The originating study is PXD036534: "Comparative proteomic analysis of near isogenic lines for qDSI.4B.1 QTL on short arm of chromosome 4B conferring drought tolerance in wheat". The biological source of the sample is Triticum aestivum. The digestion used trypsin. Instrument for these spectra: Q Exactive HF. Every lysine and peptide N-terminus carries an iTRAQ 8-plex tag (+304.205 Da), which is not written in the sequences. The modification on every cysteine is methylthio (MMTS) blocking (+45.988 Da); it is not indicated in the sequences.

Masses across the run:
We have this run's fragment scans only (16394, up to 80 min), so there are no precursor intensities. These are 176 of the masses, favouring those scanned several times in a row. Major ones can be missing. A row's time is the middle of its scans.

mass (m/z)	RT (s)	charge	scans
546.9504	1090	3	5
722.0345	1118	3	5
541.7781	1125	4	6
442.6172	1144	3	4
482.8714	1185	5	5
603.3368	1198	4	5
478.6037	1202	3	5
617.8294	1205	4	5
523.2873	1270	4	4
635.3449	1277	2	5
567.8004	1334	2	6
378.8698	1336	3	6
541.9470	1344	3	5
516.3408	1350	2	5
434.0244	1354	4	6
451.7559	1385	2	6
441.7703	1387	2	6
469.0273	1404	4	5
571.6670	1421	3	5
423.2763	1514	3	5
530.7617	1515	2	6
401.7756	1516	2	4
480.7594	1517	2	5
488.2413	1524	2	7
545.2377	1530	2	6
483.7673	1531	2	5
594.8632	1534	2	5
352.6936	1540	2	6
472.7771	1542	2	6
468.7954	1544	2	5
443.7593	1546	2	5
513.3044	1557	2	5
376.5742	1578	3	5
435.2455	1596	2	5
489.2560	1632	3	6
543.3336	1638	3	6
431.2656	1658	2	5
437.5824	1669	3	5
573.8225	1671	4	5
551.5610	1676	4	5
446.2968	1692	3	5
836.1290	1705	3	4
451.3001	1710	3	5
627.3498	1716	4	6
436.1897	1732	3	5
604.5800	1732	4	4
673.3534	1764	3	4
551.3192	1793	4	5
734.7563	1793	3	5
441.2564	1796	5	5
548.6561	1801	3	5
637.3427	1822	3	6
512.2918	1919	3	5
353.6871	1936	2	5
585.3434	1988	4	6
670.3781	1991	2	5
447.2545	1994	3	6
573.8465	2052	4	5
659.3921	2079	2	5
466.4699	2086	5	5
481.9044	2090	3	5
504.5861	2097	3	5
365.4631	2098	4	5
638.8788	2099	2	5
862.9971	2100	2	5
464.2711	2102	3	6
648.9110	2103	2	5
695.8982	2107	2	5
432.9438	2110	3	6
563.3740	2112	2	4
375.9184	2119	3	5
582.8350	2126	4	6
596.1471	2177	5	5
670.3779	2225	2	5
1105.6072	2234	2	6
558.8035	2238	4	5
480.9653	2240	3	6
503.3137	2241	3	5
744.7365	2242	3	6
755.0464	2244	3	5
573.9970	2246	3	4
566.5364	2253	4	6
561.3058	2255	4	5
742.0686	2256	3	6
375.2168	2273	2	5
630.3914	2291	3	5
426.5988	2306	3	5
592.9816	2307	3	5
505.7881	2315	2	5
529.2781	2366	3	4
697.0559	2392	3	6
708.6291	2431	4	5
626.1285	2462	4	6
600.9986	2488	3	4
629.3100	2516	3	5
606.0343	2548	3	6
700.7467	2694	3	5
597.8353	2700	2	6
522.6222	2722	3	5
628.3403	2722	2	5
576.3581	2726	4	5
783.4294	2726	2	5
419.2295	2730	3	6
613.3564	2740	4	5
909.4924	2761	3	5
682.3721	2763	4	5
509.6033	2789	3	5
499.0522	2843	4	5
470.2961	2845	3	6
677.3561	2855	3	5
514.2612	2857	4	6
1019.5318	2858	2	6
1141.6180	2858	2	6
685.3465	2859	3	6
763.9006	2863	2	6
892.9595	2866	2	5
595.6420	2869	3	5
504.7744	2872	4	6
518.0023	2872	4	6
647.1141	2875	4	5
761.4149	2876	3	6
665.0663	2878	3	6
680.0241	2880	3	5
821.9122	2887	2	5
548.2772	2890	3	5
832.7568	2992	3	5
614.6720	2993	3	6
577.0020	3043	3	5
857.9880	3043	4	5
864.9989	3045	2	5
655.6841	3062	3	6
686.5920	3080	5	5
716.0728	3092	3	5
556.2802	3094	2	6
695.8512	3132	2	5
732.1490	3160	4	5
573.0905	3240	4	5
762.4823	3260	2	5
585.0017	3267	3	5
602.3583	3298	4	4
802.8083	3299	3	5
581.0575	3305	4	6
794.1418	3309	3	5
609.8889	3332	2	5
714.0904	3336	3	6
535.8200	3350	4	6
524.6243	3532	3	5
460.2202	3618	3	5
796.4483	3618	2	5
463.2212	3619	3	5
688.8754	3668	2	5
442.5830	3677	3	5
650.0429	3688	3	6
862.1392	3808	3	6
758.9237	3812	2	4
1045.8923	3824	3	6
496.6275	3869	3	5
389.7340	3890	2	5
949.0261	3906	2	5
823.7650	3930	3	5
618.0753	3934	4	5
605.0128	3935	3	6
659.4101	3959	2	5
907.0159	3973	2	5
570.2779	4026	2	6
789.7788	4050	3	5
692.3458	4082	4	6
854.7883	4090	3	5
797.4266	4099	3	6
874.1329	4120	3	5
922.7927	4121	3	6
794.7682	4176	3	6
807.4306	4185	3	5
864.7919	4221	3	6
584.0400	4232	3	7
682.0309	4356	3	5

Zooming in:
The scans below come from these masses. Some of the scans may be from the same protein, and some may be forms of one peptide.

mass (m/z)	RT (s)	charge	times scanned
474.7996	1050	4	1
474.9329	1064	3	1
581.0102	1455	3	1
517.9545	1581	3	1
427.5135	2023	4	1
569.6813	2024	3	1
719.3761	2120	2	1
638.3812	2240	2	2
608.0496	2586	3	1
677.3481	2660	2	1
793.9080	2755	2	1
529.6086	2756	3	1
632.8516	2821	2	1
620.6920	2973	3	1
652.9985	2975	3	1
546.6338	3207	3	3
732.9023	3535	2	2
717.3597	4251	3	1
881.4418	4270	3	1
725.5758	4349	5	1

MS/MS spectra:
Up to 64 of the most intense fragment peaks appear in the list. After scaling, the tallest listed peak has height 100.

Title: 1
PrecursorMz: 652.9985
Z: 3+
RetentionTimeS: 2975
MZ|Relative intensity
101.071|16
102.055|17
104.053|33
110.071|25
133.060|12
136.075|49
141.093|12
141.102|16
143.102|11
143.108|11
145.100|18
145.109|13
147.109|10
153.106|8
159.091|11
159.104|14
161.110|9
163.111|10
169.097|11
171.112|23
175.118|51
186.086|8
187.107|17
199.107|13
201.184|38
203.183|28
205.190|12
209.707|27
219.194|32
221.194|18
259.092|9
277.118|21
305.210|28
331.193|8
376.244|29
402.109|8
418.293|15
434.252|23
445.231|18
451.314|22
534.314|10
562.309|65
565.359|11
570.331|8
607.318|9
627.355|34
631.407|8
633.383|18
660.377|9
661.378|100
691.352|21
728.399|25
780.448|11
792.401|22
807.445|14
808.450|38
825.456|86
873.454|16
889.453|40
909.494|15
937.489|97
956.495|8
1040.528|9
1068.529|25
Rank 1: EQVFEMPTGGAAIM(+15.99)R
Posterior probability: 99%
What each peak is:
661.38,b3
937.49,b5
825.46,y9-CH4SO
562.31,b2
175.12,y1
889.45,y9
808.45,b4
627.36,y7-CH4SO
104.05,Imm-M
305.21,whole tag
1068.53,b6
728.40,y8-CH4SO
434.25,b1
792.40,y8
691.35,y7
445.23,y9^2
633.38,a3
102.06,Imm-E
101.07,Imm-Q
909.49,a5
780.45,a4
534.31,a2
1040.53,a6
186.09,internal GGA
570.33,y6-CH4SO
956.50,y10-CH4SO

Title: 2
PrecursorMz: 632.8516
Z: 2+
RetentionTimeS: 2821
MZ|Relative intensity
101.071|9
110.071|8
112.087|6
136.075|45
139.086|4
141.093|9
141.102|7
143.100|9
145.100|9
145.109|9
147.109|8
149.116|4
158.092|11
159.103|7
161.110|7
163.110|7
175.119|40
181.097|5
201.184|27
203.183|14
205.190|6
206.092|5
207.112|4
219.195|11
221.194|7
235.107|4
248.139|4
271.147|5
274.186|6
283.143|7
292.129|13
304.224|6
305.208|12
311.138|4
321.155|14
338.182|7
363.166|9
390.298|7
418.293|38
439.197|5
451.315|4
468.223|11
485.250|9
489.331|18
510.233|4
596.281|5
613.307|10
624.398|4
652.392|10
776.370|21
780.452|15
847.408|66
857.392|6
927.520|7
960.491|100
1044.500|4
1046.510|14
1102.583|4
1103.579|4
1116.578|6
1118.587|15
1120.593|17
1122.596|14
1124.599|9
Rank 1: IAYQFYR
Posterior probability: 99%
What each peak is:
847.41,y6
136.08,Imm-Y
175.12,y1
418.29,b1
776.37,y5
489.33,b2
780.45,b4
321.16,y2-NH3
292.13,internal YQ
468.22,y3-NH3
158.09,y1-NH3
613.31,y4
652.39,b3
363.17,internal AYQ
101.07,Imm-Q
485.25,y3
283.14,internal FY-CO
390.30,a1
338.18,y2
927.52,b5
112.09,Imm-R-NH3
596.28,y4-NH3
439.20,internal YQF
207.11,internal AY-CO
235.11,internal AY
624.40,a3
311.14,internal FY
510.23,internal AYQF

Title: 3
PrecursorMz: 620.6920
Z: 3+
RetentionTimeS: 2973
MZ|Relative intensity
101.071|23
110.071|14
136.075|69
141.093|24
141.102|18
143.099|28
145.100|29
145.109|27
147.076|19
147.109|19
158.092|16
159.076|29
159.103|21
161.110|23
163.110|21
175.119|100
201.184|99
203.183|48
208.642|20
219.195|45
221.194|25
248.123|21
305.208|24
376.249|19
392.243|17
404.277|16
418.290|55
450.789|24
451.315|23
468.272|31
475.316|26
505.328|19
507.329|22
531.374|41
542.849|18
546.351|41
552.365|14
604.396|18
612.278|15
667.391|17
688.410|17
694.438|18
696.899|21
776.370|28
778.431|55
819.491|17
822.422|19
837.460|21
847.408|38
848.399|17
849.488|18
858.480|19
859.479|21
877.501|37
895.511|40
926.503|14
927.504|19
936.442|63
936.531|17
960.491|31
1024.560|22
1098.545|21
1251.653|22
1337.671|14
Relative to scan 2, this peptide measures about 595.37 Da heavier. Shared peaks include that scan's y1, y5 and y6.
Rank 1: YKIAYQFYR
Posterior probability: 99%
What each peak is:
175.12,y1
136.08,Imm-Y
847.41,y6
468.27,b1
960.49,y7
776.37,y5
450.79,b2^2
101.07,Imm-Q
507.33,b3^2
696.90,y8^2
542.85,b4^2
688.41,b6^2
158.09,y1-NH3

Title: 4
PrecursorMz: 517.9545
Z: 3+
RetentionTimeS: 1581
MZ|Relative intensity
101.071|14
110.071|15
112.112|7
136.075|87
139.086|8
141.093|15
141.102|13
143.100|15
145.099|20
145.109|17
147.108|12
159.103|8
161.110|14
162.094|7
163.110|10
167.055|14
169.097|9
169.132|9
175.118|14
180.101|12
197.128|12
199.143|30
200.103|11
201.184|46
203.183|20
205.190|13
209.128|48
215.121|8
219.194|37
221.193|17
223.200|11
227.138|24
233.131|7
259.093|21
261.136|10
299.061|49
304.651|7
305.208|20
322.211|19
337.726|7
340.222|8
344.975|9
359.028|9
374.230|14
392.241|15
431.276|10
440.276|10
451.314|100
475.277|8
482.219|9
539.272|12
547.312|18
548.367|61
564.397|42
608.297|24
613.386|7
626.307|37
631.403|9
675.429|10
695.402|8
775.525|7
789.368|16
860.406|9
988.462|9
Rank 1: SM(+15.99)SYAQLK
Posterior probability: 90%
What each peak is:
451.31,y1
136.08,Imm-Y
564.40,y2
626.31,b3
608.30,b3-H2O
305.21,whole tag
789.37,b4
392.24,b1
101.07,Imm-Q
539.27,b2
675.43,y3-NH3
860.41,b5
988.46,b6
475.28,b2-CH4SO

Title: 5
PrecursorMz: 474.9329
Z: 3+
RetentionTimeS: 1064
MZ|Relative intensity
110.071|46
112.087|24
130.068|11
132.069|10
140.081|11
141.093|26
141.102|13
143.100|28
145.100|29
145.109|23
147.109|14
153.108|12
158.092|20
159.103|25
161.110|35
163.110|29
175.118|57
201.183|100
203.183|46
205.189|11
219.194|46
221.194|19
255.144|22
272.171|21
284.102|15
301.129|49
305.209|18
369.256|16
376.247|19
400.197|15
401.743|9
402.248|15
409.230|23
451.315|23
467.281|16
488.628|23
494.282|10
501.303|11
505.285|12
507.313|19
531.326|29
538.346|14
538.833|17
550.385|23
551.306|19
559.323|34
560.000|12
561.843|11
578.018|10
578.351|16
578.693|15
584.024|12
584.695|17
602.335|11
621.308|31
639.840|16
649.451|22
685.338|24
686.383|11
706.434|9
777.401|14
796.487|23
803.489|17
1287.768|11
Rank 1: GRQGVGQNFR
Posterior probability: 80%
What each peak is:
175.12,y1
621.31,y5
112.09,Imm-R-NH3
158.09,y1-NH3
551.31,b8^2
305.21,whole tag
777.40,y7
686.38,b4-NH3
501.30,b2-NH3
494.28,b7^2
401.74,b5^2

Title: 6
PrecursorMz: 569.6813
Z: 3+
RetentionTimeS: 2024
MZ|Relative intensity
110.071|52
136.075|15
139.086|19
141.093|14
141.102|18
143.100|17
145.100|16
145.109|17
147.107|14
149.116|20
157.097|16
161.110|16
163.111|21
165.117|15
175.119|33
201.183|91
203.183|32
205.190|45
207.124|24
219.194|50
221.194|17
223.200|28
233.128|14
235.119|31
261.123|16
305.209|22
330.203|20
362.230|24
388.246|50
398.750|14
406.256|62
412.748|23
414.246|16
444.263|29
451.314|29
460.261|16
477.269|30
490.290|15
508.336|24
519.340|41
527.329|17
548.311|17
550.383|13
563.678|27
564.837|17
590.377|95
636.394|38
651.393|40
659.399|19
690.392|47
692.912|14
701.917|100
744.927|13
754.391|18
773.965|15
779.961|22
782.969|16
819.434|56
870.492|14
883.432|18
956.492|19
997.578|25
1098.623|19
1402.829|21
Rank 1: TPIRDALGAGK
Posterior probability: 99%
What each peak is:
406.26,b1
651.39,y10^2
636.39,y4
444.26,b5^2
451.31,y1
563.68,precursor-H2O^3
508.34,y2
305.21,whole tag
564.84,b8^2
870.49,b5-NH3

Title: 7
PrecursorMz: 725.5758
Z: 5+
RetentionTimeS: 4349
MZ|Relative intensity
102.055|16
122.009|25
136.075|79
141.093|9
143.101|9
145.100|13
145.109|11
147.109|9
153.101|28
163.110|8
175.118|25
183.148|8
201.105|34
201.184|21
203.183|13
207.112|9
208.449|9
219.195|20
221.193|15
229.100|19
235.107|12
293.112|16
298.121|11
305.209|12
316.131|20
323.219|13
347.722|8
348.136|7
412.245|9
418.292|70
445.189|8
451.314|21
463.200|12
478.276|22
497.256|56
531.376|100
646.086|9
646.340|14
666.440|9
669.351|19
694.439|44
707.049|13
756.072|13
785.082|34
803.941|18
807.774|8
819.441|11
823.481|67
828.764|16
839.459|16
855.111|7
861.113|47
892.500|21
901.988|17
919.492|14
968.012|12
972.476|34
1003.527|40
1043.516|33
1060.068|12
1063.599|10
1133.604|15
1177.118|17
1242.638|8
Rank 1: no confident match

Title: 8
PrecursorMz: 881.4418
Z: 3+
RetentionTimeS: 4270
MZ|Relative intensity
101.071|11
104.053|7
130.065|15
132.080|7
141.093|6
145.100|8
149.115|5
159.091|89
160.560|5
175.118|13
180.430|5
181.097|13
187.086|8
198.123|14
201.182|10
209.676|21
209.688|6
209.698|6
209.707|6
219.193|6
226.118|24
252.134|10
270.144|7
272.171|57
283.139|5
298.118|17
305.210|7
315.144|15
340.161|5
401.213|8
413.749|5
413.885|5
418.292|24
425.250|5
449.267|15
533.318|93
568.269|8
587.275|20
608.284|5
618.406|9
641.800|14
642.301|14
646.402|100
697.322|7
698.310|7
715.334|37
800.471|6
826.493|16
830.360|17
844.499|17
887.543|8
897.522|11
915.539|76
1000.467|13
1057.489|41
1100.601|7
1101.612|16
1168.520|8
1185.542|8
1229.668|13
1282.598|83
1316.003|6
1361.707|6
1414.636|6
Rank 1: IDIPTAWQMPQGGIDQGEEPR
Posterior probability: 99%
What each peak is:
646.40,b3
533.32,b2
159.09,Imm-W
1282.60,y12
915.54,b6
272.17,y2
1057.49,y10
715.33,y6
418.29,b1
226.12,internal PQ
587.28,y5
830.36,y7
844.50,b5
826.49,b5-H2O
1101.61,b7
315.14,internal WQ
642.30,y12^2 iso1
641.80,y12^2
198.12,internal PQ-CO
1000.47,y9
175.12,y1
1229.67,b8
101.07,Imm-Q
897.52,b6-H2O
252.13,internal PTA-H2O
618.41,a3
568.27,internal PQGGID
1185.54,y11
887.54,a6
401.21,y3
1168.52,y11-NH3
104.05,Imm-M
698.31,y6-NH3
305.21,whole tag
270.14,internal PTA
697.32,y6-H2O
340.16,internal PQGG
283.14,internal PQG

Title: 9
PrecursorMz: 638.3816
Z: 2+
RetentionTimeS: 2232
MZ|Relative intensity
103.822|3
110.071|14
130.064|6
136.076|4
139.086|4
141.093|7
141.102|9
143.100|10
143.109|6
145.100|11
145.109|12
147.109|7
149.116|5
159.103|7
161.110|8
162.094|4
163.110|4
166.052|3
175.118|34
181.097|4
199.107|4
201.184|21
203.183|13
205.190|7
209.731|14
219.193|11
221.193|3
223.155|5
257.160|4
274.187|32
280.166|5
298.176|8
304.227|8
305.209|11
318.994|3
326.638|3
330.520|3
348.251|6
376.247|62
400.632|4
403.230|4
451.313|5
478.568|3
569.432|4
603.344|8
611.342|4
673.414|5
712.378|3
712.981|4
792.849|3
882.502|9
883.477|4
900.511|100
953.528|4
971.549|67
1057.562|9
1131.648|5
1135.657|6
Rank 1: APTVLSEVR
Posterior probability: 95%
What each peak is:
900.51,y8
376.25,b1
175.12,y1
274.19,y2
305.21,whole tag
882.50,y8-H2O
603.34,y5
298.18,internal PTV
348.25,a1
673.41,b4
280.17,internal PTV-H2O
403.23,y3
257.16,y2-NH3
199.11,internal PT
883.48,y8-NH3
181.10,internal PT-H2O

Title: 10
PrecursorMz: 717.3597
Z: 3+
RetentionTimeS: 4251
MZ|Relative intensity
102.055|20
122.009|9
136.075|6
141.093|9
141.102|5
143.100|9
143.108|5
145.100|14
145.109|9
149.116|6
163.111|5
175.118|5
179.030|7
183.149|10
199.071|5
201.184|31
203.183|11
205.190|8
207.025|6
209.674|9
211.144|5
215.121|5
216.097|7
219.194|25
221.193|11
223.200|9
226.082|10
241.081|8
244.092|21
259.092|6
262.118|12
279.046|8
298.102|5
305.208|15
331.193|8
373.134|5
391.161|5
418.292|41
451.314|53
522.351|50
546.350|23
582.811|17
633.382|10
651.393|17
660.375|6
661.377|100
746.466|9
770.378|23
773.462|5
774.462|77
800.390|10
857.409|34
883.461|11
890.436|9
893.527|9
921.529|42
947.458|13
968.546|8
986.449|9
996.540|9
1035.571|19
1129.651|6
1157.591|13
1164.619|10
Rank 1: LQDLFNEEGCEAK
Posterior probability: 99%
What each peak is:
661.38,b3
774.46,b4
451.31,y1
522.35,y2
921.53,b5
418.29,b1
857.41,y5
546.35,b2
244.09,internal QD
102.06,Imm-E
1035.57,b6
651.39,y3
305.21,whole tag
262.12,internal FN
800.39,y4
1164.62,b7
633.38,a3
986.45,y6
746.47,a4
893.53,a5
241.08,internal EE-H2O
279.05,internal CE
216.10,internal QD-CO
179.03,internal GC-CO
259.09,internal EE
207.03,internal GC
391.16,internal FNE
373.13,internal NEE

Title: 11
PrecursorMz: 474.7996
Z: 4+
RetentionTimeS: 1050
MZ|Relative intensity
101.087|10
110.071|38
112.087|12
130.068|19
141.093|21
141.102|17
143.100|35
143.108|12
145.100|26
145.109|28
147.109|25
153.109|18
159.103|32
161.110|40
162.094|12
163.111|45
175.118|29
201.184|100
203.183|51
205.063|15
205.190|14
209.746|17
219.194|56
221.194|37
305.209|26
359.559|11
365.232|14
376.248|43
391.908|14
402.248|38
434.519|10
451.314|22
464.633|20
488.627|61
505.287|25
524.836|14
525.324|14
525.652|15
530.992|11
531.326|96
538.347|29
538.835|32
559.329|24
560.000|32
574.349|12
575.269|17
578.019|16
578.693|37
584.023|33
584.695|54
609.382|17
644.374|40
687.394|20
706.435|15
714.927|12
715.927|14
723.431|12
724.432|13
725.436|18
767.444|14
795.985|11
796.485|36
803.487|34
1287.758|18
Rank 1: AEKRPPASK
Posterior probability: 99%
What each peak is:
376.25,b1
402.25,y5^2
803.49,y5
538.84,b4-NH3^2
538.35,y2
305.21,whole tag
505.29,b2
451.31,y1
464.63,y7^3
609.38,y3
706.44,y4
365.23,b4^3
112.09,Imm-R-NH3
723.43,b8^2

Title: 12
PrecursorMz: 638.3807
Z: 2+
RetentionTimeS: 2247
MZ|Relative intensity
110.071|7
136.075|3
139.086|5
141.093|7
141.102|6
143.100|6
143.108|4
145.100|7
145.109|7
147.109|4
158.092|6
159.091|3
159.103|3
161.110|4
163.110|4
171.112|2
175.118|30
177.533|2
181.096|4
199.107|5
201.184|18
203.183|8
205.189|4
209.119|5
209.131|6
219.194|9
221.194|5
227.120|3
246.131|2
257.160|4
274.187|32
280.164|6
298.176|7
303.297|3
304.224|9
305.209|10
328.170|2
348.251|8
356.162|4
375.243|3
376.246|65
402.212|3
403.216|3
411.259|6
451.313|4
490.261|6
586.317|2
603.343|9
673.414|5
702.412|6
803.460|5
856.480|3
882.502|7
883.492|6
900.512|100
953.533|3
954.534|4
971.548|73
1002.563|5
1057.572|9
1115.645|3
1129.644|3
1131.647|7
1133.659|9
Same precursor as scan 9 and at about the same time. The peaks in common include scan 9's b1, b4, y1, y2, y5 and y8.
Rank 1: APTVLSEVR
Posterior probability: 99%
What each peak is:
900.51,y8
376.25,b1
274.19,y2
175.12,y1
305.21,whole tag
603.34,y5
348.25,a1
298.18,internal PTV
882.50,y8-H2O
490.26,y4
411.26,internal PTVL
158.09,y1-NH3
702.41,y6
883.49,y8-NH3
280.16,internal PTV-H2O
199.11,internal PT
803.46,y7
673.41,b4
257.16,y2-NH3
181.10,internal PT-H2O
586.32,y5-NH3
171.11,internal PT-CO

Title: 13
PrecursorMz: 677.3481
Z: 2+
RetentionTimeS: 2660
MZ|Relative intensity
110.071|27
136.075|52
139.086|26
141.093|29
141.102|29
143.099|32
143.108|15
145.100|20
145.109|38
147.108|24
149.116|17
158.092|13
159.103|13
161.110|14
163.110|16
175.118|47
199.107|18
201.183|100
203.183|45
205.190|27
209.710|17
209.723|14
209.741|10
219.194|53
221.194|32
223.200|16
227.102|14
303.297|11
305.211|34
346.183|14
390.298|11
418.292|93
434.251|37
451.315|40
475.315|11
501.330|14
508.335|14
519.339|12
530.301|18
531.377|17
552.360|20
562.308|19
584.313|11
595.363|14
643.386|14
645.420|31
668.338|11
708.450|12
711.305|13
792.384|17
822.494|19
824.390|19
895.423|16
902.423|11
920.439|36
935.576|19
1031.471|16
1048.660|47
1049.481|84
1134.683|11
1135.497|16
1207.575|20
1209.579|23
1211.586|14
Rank 1: EQCLALGNR
Posterior probability: 99%
What each peak is:
175.12,y1
434.25,b1
920.44,y8
305.21,whole tag
562.31,b2
824.39,b4
530.30,y5
792.38,y7
895.42,b5
643.39,y6
346.18,y3
158.09,y1-NH3
711.31,b3
668.34,precursor-H2O^2
Likely also present: LINLSGK (2+), giving y1 451.32, y2 508.34, b2 531.38, b3 645.42, y4 708.45, y5 822.49, y6 935.58

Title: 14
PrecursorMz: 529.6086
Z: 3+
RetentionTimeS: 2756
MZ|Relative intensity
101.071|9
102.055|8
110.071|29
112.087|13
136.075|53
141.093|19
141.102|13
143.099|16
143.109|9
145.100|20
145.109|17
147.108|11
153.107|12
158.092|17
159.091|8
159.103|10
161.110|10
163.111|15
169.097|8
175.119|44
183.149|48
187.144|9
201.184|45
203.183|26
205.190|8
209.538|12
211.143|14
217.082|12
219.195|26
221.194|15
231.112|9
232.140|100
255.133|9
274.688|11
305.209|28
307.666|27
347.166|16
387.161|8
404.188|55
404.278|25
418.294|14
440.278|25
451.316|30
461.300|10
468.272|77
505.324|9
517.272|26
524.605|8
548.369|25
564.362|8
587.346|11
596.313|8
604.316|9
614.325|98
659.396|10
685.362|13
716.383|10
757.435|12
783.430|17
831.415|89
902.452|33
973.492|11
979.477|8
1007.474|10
Rank 1: YFTDAAPIGN(+0.98)GR
Posterior probability: 99%
What each peak is:
232.14,y2
614.33,y6
831.42,b4
468.27,b1
404.19,y4
136.08,Imm-Y
183.15,internal PI-CO
175.12,y1
902.45,b5
307.67,y6^2
517.27,y5
440.28,a1
158.09,y1-NH3
347.17,y3
211.14,internal PI
685.36,y7
141.10,internal AP-CO
112.09,Imm-R-NH3
217.08,internal TD
973.49,b6
587.35,a2
169.10,internal AP
387.16,y4-NH3

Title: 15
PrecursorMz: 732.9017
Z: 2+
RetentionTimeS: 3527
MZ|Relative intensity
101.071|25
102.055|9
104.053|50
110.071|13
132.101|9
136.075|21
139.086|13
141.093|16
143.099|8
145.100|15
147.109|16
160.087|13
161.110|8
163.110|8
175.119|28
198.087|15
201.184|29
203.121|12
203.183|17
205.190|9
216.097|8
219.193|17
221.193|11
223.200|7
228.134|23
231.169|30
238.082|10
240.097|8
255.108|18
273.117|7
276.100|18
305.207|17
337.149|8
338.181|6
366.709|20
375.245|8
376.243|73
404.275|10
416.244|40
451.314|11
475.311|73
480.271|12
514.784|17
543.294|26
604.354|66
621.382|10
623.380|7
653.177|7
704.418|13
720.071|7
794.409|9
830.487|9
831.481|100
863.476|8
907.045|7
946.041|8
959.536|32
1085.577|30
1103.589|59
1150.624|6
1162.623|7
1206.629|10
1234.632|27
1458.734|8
Rank 1: AVEQVQSGMVL
Posterior probability: 99%
What each peak is:
831.48,b5
376.24,b1
475.31,b2
604.35,b3
1103.59,b8
104.05,Imm-M
959.54,b6
231.17,y2
1085.58,b8-H2O
1234.63,b9
101.07,Imm-Q
228.13,internal QV
276.10,internal SGM
255.11,internal QSG-H2O
198.09,internal QS-H2O
1206.63,a9
102.06,Imm-E
132.10,y1
216.10,internal QS
273.12,internal QSG

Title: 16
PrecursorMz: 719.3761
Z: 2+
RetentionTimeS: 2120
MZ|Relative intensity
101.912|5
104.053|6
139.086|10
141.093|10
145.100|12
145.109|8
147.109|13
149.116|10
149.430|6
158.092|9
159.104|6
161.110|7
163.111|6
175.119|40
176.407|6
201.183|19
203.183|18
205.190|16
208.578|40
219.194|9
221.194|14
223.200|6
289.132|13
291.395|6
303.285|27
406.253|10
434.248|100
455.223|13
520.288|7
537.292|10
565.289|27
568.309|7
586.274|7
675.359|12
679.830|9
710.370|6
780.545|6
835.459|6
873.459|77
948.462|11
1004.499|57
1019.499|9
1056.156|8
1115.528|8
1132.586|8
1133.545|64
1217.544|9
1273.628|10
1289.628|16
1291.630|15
Rank 1: EMPTGGAAIMR
Posterior probability: 99%
What each peak is:
434.25,b1
873.46,y9
1004.50,y10
175.12,y1
565.29,b2
289.13,y2-NH3
455.22,internal PTGGAA
675.36,y7
948.46,b7
406.25,a1
537.29,a2
158.09,y1-NH3
1019.50,b8
1132.59,b9
104.05,Imm-M
710.37,precursor-H2O^2

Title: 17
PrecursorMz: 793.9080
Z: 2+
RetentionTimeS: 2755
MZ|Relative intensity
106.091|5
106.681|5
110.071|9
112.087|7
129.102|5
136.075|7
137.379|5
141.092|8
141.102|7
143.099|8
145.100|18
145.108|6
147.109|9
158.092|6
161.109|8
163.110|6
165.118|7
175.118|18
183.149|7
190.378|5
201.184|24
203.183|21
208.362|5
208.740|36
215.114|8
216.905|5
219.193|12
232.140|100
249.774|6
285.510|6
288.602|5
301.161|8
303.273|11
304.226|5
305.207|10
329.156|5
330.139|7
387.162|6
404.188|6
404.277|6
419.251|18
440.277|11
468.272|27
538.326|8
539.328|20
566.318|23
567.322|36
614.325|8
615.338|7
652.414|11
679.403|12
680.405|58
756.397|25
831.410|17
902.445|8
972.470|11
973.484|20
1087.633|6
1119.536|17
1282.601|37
Same neutral mass as scan 14, in a different charge state and at about the same time. Shared peaks include scan 14's b1, b4, b5, b6, y1, y2, y4 and y6.
Rank 1: YFTDAAPIGN(+0.98)GR
Posterior probability: 99%
What each peak is:
232.14,y2
468.27,b1
756.40,y8
973.48,b6
175.12,y1
1119.54,y11
831.41,b4
972.47,y10
440.28,a1
215.11,y2-NH3
614.33,y6
902.45,b5
330.14,y3-NH3
112.09,Imm-R-NH3
615.34,b2
136.08,Imm-Y
404.19,y4
387.16,y4-NH3
158.09,y1-NH3
329.16,y3-H2O

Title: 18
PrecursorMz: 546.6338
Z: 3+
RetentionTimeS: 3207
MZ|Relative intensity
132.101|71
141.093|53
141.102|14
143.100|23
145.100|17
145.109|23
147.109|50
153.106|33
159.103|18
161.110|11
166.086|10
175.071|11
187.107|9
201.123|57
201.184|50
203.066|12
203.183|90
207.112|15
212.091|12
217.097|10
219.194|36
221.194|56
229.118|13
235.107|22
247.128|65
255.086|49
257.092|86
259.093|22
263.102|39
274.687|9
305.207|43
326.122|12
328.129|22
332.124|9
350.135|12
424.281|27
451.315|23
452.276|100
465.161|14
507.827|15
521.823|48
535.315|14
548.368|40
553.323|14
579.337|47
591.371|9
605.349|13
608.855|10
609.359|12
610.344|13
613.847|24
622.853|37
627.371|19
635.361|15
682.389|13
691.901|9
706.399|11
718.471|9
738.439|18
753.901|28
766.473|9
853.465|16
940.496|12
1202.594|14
Rank 1: FTGKN(+0.98)SFDI
Posterior probability: 90%
What each peak is:
452.28,b1
132.10,y1
247.13,y2
521.82,b4^2
579.34,b5^2
622.85,b6^2
753.90,b8^2
424.28,a1
613.85,b6-H2O^2
635.36,internal KN(+0.98)S
553.32,b2
535.32,b2-H2O
229.12,y2-H2O
605.35,internal GKN(+0.98)
610.34,b3
706.40,internal TGKN(+0.98)
591.37,internal TGK

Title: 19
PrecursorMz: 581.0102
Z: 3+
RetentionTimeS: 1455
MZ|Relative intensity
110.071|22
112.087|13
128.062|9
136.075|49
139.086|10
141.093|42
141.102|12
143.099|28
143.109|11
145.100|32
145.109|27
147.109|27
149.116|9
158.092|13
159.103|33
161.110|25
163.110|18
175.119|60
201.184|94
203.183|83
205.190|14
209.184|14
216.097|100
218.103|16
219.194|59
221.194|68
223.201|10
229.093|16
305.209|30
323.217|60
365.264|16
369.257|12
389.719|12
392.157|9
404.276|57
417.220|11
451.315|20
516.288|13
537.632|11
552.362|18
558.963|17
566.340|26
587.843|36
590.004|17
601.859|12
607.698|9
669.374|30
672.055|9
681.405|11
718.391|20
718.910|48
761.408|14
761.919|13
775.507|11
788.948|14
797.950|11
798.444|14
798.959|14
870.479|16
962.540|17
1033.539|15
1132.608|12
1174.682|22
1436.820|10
Rank 1: VYPEKVNAGR
Posterior probability: 99%
What each peak is:
175.12,y1
404.28,b1
136.08,Imm-Y
587.84,y8^2
669.37,y9^2
305.21,whole tag
1174.68,y8
112.09,Imm-R-NH3
158.09,y1-NH3
516.29,y5
417.22,y4

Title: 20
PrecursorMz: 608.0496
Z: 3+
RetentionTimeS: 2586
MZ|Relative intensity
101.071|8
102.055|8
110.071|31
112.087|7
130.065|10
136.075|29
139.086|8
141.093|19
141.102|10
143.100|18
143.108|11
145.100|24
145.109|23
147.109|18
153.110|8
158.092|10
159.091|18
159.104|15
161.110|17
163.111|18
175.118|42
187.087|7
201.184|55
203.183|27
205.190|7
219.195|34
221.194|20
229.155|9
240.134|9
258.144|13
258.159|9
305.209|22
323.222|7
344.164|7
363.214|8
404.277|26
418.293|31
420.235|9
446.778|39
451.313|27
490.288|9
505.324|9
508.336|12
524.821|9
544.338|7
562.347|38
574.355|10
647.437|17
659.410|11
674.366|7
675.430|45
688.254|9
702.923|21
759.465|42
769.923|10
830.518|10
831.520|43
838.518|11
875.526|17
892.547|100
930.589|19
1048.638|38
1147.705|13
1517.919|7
Rank 1: LSGIVGVPTSKR
Posterior probability: 99%
What each peak is:
892.55,y5
675.43,b4
831.52,b6
175.12,y1
446.78,y5^2
562.35,b3
1048.64,y7
418.29,b1
305.21,whole tag
702.92,y11^2
930.59,b7
875.53,y5-NH3
647.44,a4
258.14,internal SGI
1147.71,y8
659.41,y10^2
158.09,y1-NH3
574.36,y8^2
524.82,y7^2
240.13,internal SGI-H2O
505.32,b2
544.34,b3-H2O
112.09,Imm-R-NH3

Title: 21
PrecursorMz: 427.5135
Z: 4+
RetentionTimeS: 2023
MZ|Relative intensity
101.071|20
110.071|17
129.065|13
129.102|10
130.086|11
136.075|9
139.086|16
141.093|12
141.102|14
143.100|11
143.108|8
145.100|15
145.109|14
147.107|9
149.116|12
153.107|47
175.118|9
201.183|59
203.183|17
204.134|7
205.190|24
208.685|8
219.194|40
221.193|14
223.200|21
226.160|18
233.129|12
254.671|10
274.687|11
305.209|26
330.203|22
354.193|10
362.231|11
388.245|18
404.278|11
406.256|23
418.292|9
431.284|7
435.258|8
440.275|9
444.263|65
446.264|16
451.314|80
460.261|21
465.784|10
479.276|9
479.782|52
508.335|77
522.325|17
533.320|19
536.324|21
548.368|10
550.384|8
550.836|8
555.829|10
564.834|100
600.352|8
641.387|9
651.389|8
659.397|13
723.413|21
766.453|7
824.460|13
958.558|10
Same neutral mass as scan 6, at another charge and at about the same time. Recurring here: that scan's b1, b5^2, b8^2, y1, y2 and y10^2.
Rank 1: TPIRDALGAGK
Posterior probability: 99%
What each peak is:
564.83,b8^2
451.31,y1
508.34,y2
444.26,b5^2
479.78,b6^2
305.21,whole tag
406.26,b1
536.32,b7^2
226.16,y1^2
555.83,b8-H2O^2
254.67,y2^2
958.56,b6
600.35,b9^2
651.39,y10^2
435.26,b5-H2O^2

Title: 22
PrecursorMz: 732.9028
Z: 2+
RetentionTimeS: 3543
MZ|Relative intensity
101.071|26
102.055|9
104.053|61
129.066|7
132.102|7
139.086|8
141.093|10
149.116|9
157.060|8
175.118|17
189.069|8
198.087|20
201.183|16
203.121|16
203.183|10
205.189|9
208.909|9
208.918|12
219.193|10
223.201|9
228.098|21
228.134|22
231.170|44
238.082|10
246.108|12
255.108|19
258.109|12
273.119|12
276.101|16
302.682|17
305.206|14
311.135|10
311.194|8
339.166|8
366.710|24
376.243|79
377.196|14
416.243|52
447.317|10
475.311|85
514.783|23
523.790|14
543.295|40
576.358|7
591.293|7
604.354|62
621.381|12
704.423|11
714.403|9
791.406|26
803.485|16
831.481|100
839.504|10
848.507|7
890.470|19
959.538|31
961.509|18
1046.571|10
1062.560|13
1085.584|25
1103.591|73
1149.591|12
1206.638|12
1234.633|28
The same precursor as scan 15 and at about the same time. Recurring here: scan 15's b2, b3, b5, b6, b8, b9, y1 and y2.
Rank 1: AVEQVQSGMVL
Posterior probability: 99%
What each peak is:
831.48,b5
475.31,b2
376.24,b1
1103.59,b8
604.35,b3
104.05,Imm-M
231.17,y2
959.54,b6
1234.63,b9
101.07,Imm-Q
1085.58,b8-H2O
228.13,internal QV
255.11,internal QSG-H2O
803.49,a5
276.10,internal SGM
258.11,internal EQ
1206.64,a9
273.12,internal QSG
1046.57,b7
447.32,a2
714.40,b4-H2O
102.06,Imm-E
189.07,internal GM
576.36,a3
132.10,y1

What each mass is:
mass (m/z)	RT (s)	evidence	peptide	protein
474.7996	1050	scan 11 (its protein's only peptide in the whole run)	AEKRPPASK	Histone H2B.3 (Q43217) (rests on one peptide)
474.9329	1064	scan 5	GRQGVGQNFR (uncertain)	Photosystem I reaction center subunit II, chloroplastic (A0A9R1KPK5), if the peptide is right
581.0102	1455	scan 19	VYPEKVNAGR	Photosystem I reaction center subunit II, chloroplastic (A0A9R1KPK5)
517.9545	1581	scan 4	SM(+15.99)SYAQLK	Glycosyl hydrolase family 95 N-terminal domain-containing protein (A0A9R1GWG1)
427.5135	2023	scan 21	TPIRDALGAGK	ribose-5-phosphate isomerase (A0A3B6NK64)
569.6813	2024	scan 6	TPIRDALGAGK	ribose-5-phosphate isomerase (A0A3B6NK64)
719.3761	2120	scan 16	EMPTGGAAIMR	Photosystem I reaction center subunit II, chloroplastic (A0A9R1KPK5)
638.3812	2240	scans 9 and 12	APTVLSEVR	Glycosyl hydrolase family 95 N-terminal domain-containing protein (A0A9R1GWG1)
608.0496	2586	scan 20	LSGIVGVPTSKR	ribose-5-phosphate isomerase (A0A3B6NK64)
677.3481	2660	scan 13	EQCLALGNR	Photosystem I reaction center subunit II, chloroplastic (A0A9R1KPK5)
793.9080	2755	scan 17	YFTDAAPIGN(+0.98)GR	Glycosyl hydrolase family 95 N-terminal domain-containing protein (A0A9R1GWG1)
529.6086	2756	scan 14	YFTDAAPIGN(+0.98)GR	Glycosyl hydrolase family 95 N-terminal domain-containing protein (A0A9R1GWG1)
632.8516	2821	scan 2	IAYQFYR	Photosystem I reaction center subunit II, chloroplastic (A0A9R1KPK5)
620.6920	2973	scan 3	YKIAYQFYR	Photosystem I reaction center subunit II, chloroplastic (A0A9R1KPK5)
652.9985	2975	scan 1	EQVFEMPTGGAAIM(+15.99)R	Photosystem I reaction center subunit II, chloroplastic (A0A9R1KPK5)
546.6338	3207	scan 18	FTGKN(+0.98)SFDI	Photosystem I reaction center subunit II, chloroplastic (A0A9R1KPK5)
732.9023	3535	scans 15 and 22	AVEQVQSGMVL	ribose-5-phosphate isomerase (A0A3B6NK64)
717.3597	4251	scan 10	LQDLFNEEGCEAK	a variant or close relative of ribose-5-phosphate isomerase (A0A3B6NK64)
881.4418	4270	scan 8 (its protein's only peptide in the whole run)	IDIPTAWQMPQGGIDQGEEPR	Nudix hydrolase domain-containing protein (A0A9R1JCI8) (rests on one peptide)
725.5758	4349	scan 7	unknown	-

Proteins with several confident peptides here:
- Scans 1, 2, 3, 13, 16, 18 and 19: 7 peptides of Photosystem I reaction center subunit II, chloroplastic (CFC21_068363, A0A9R1KPK5). These scans cover residues 104-118, 130-138, 143-151, 167-176 and 197-205 of its 205 residues. Scan 5 may belong here too.
- Scans 4, 9, 12, 14 and 17: 3 peptides of Glycosyl hydrolase family 95 N-terminal domain-containing protein (CFC21_062585, A0A9R1GWG1). These scans cover residues 52-63, 97-105 and 313-320 of its 860 residues.
- Scans 6, 10, 15, 20, 21 and 22: 4 peptides of ribose-5-phosphate isomerase (A0A3B6NK64) or of its close relatives.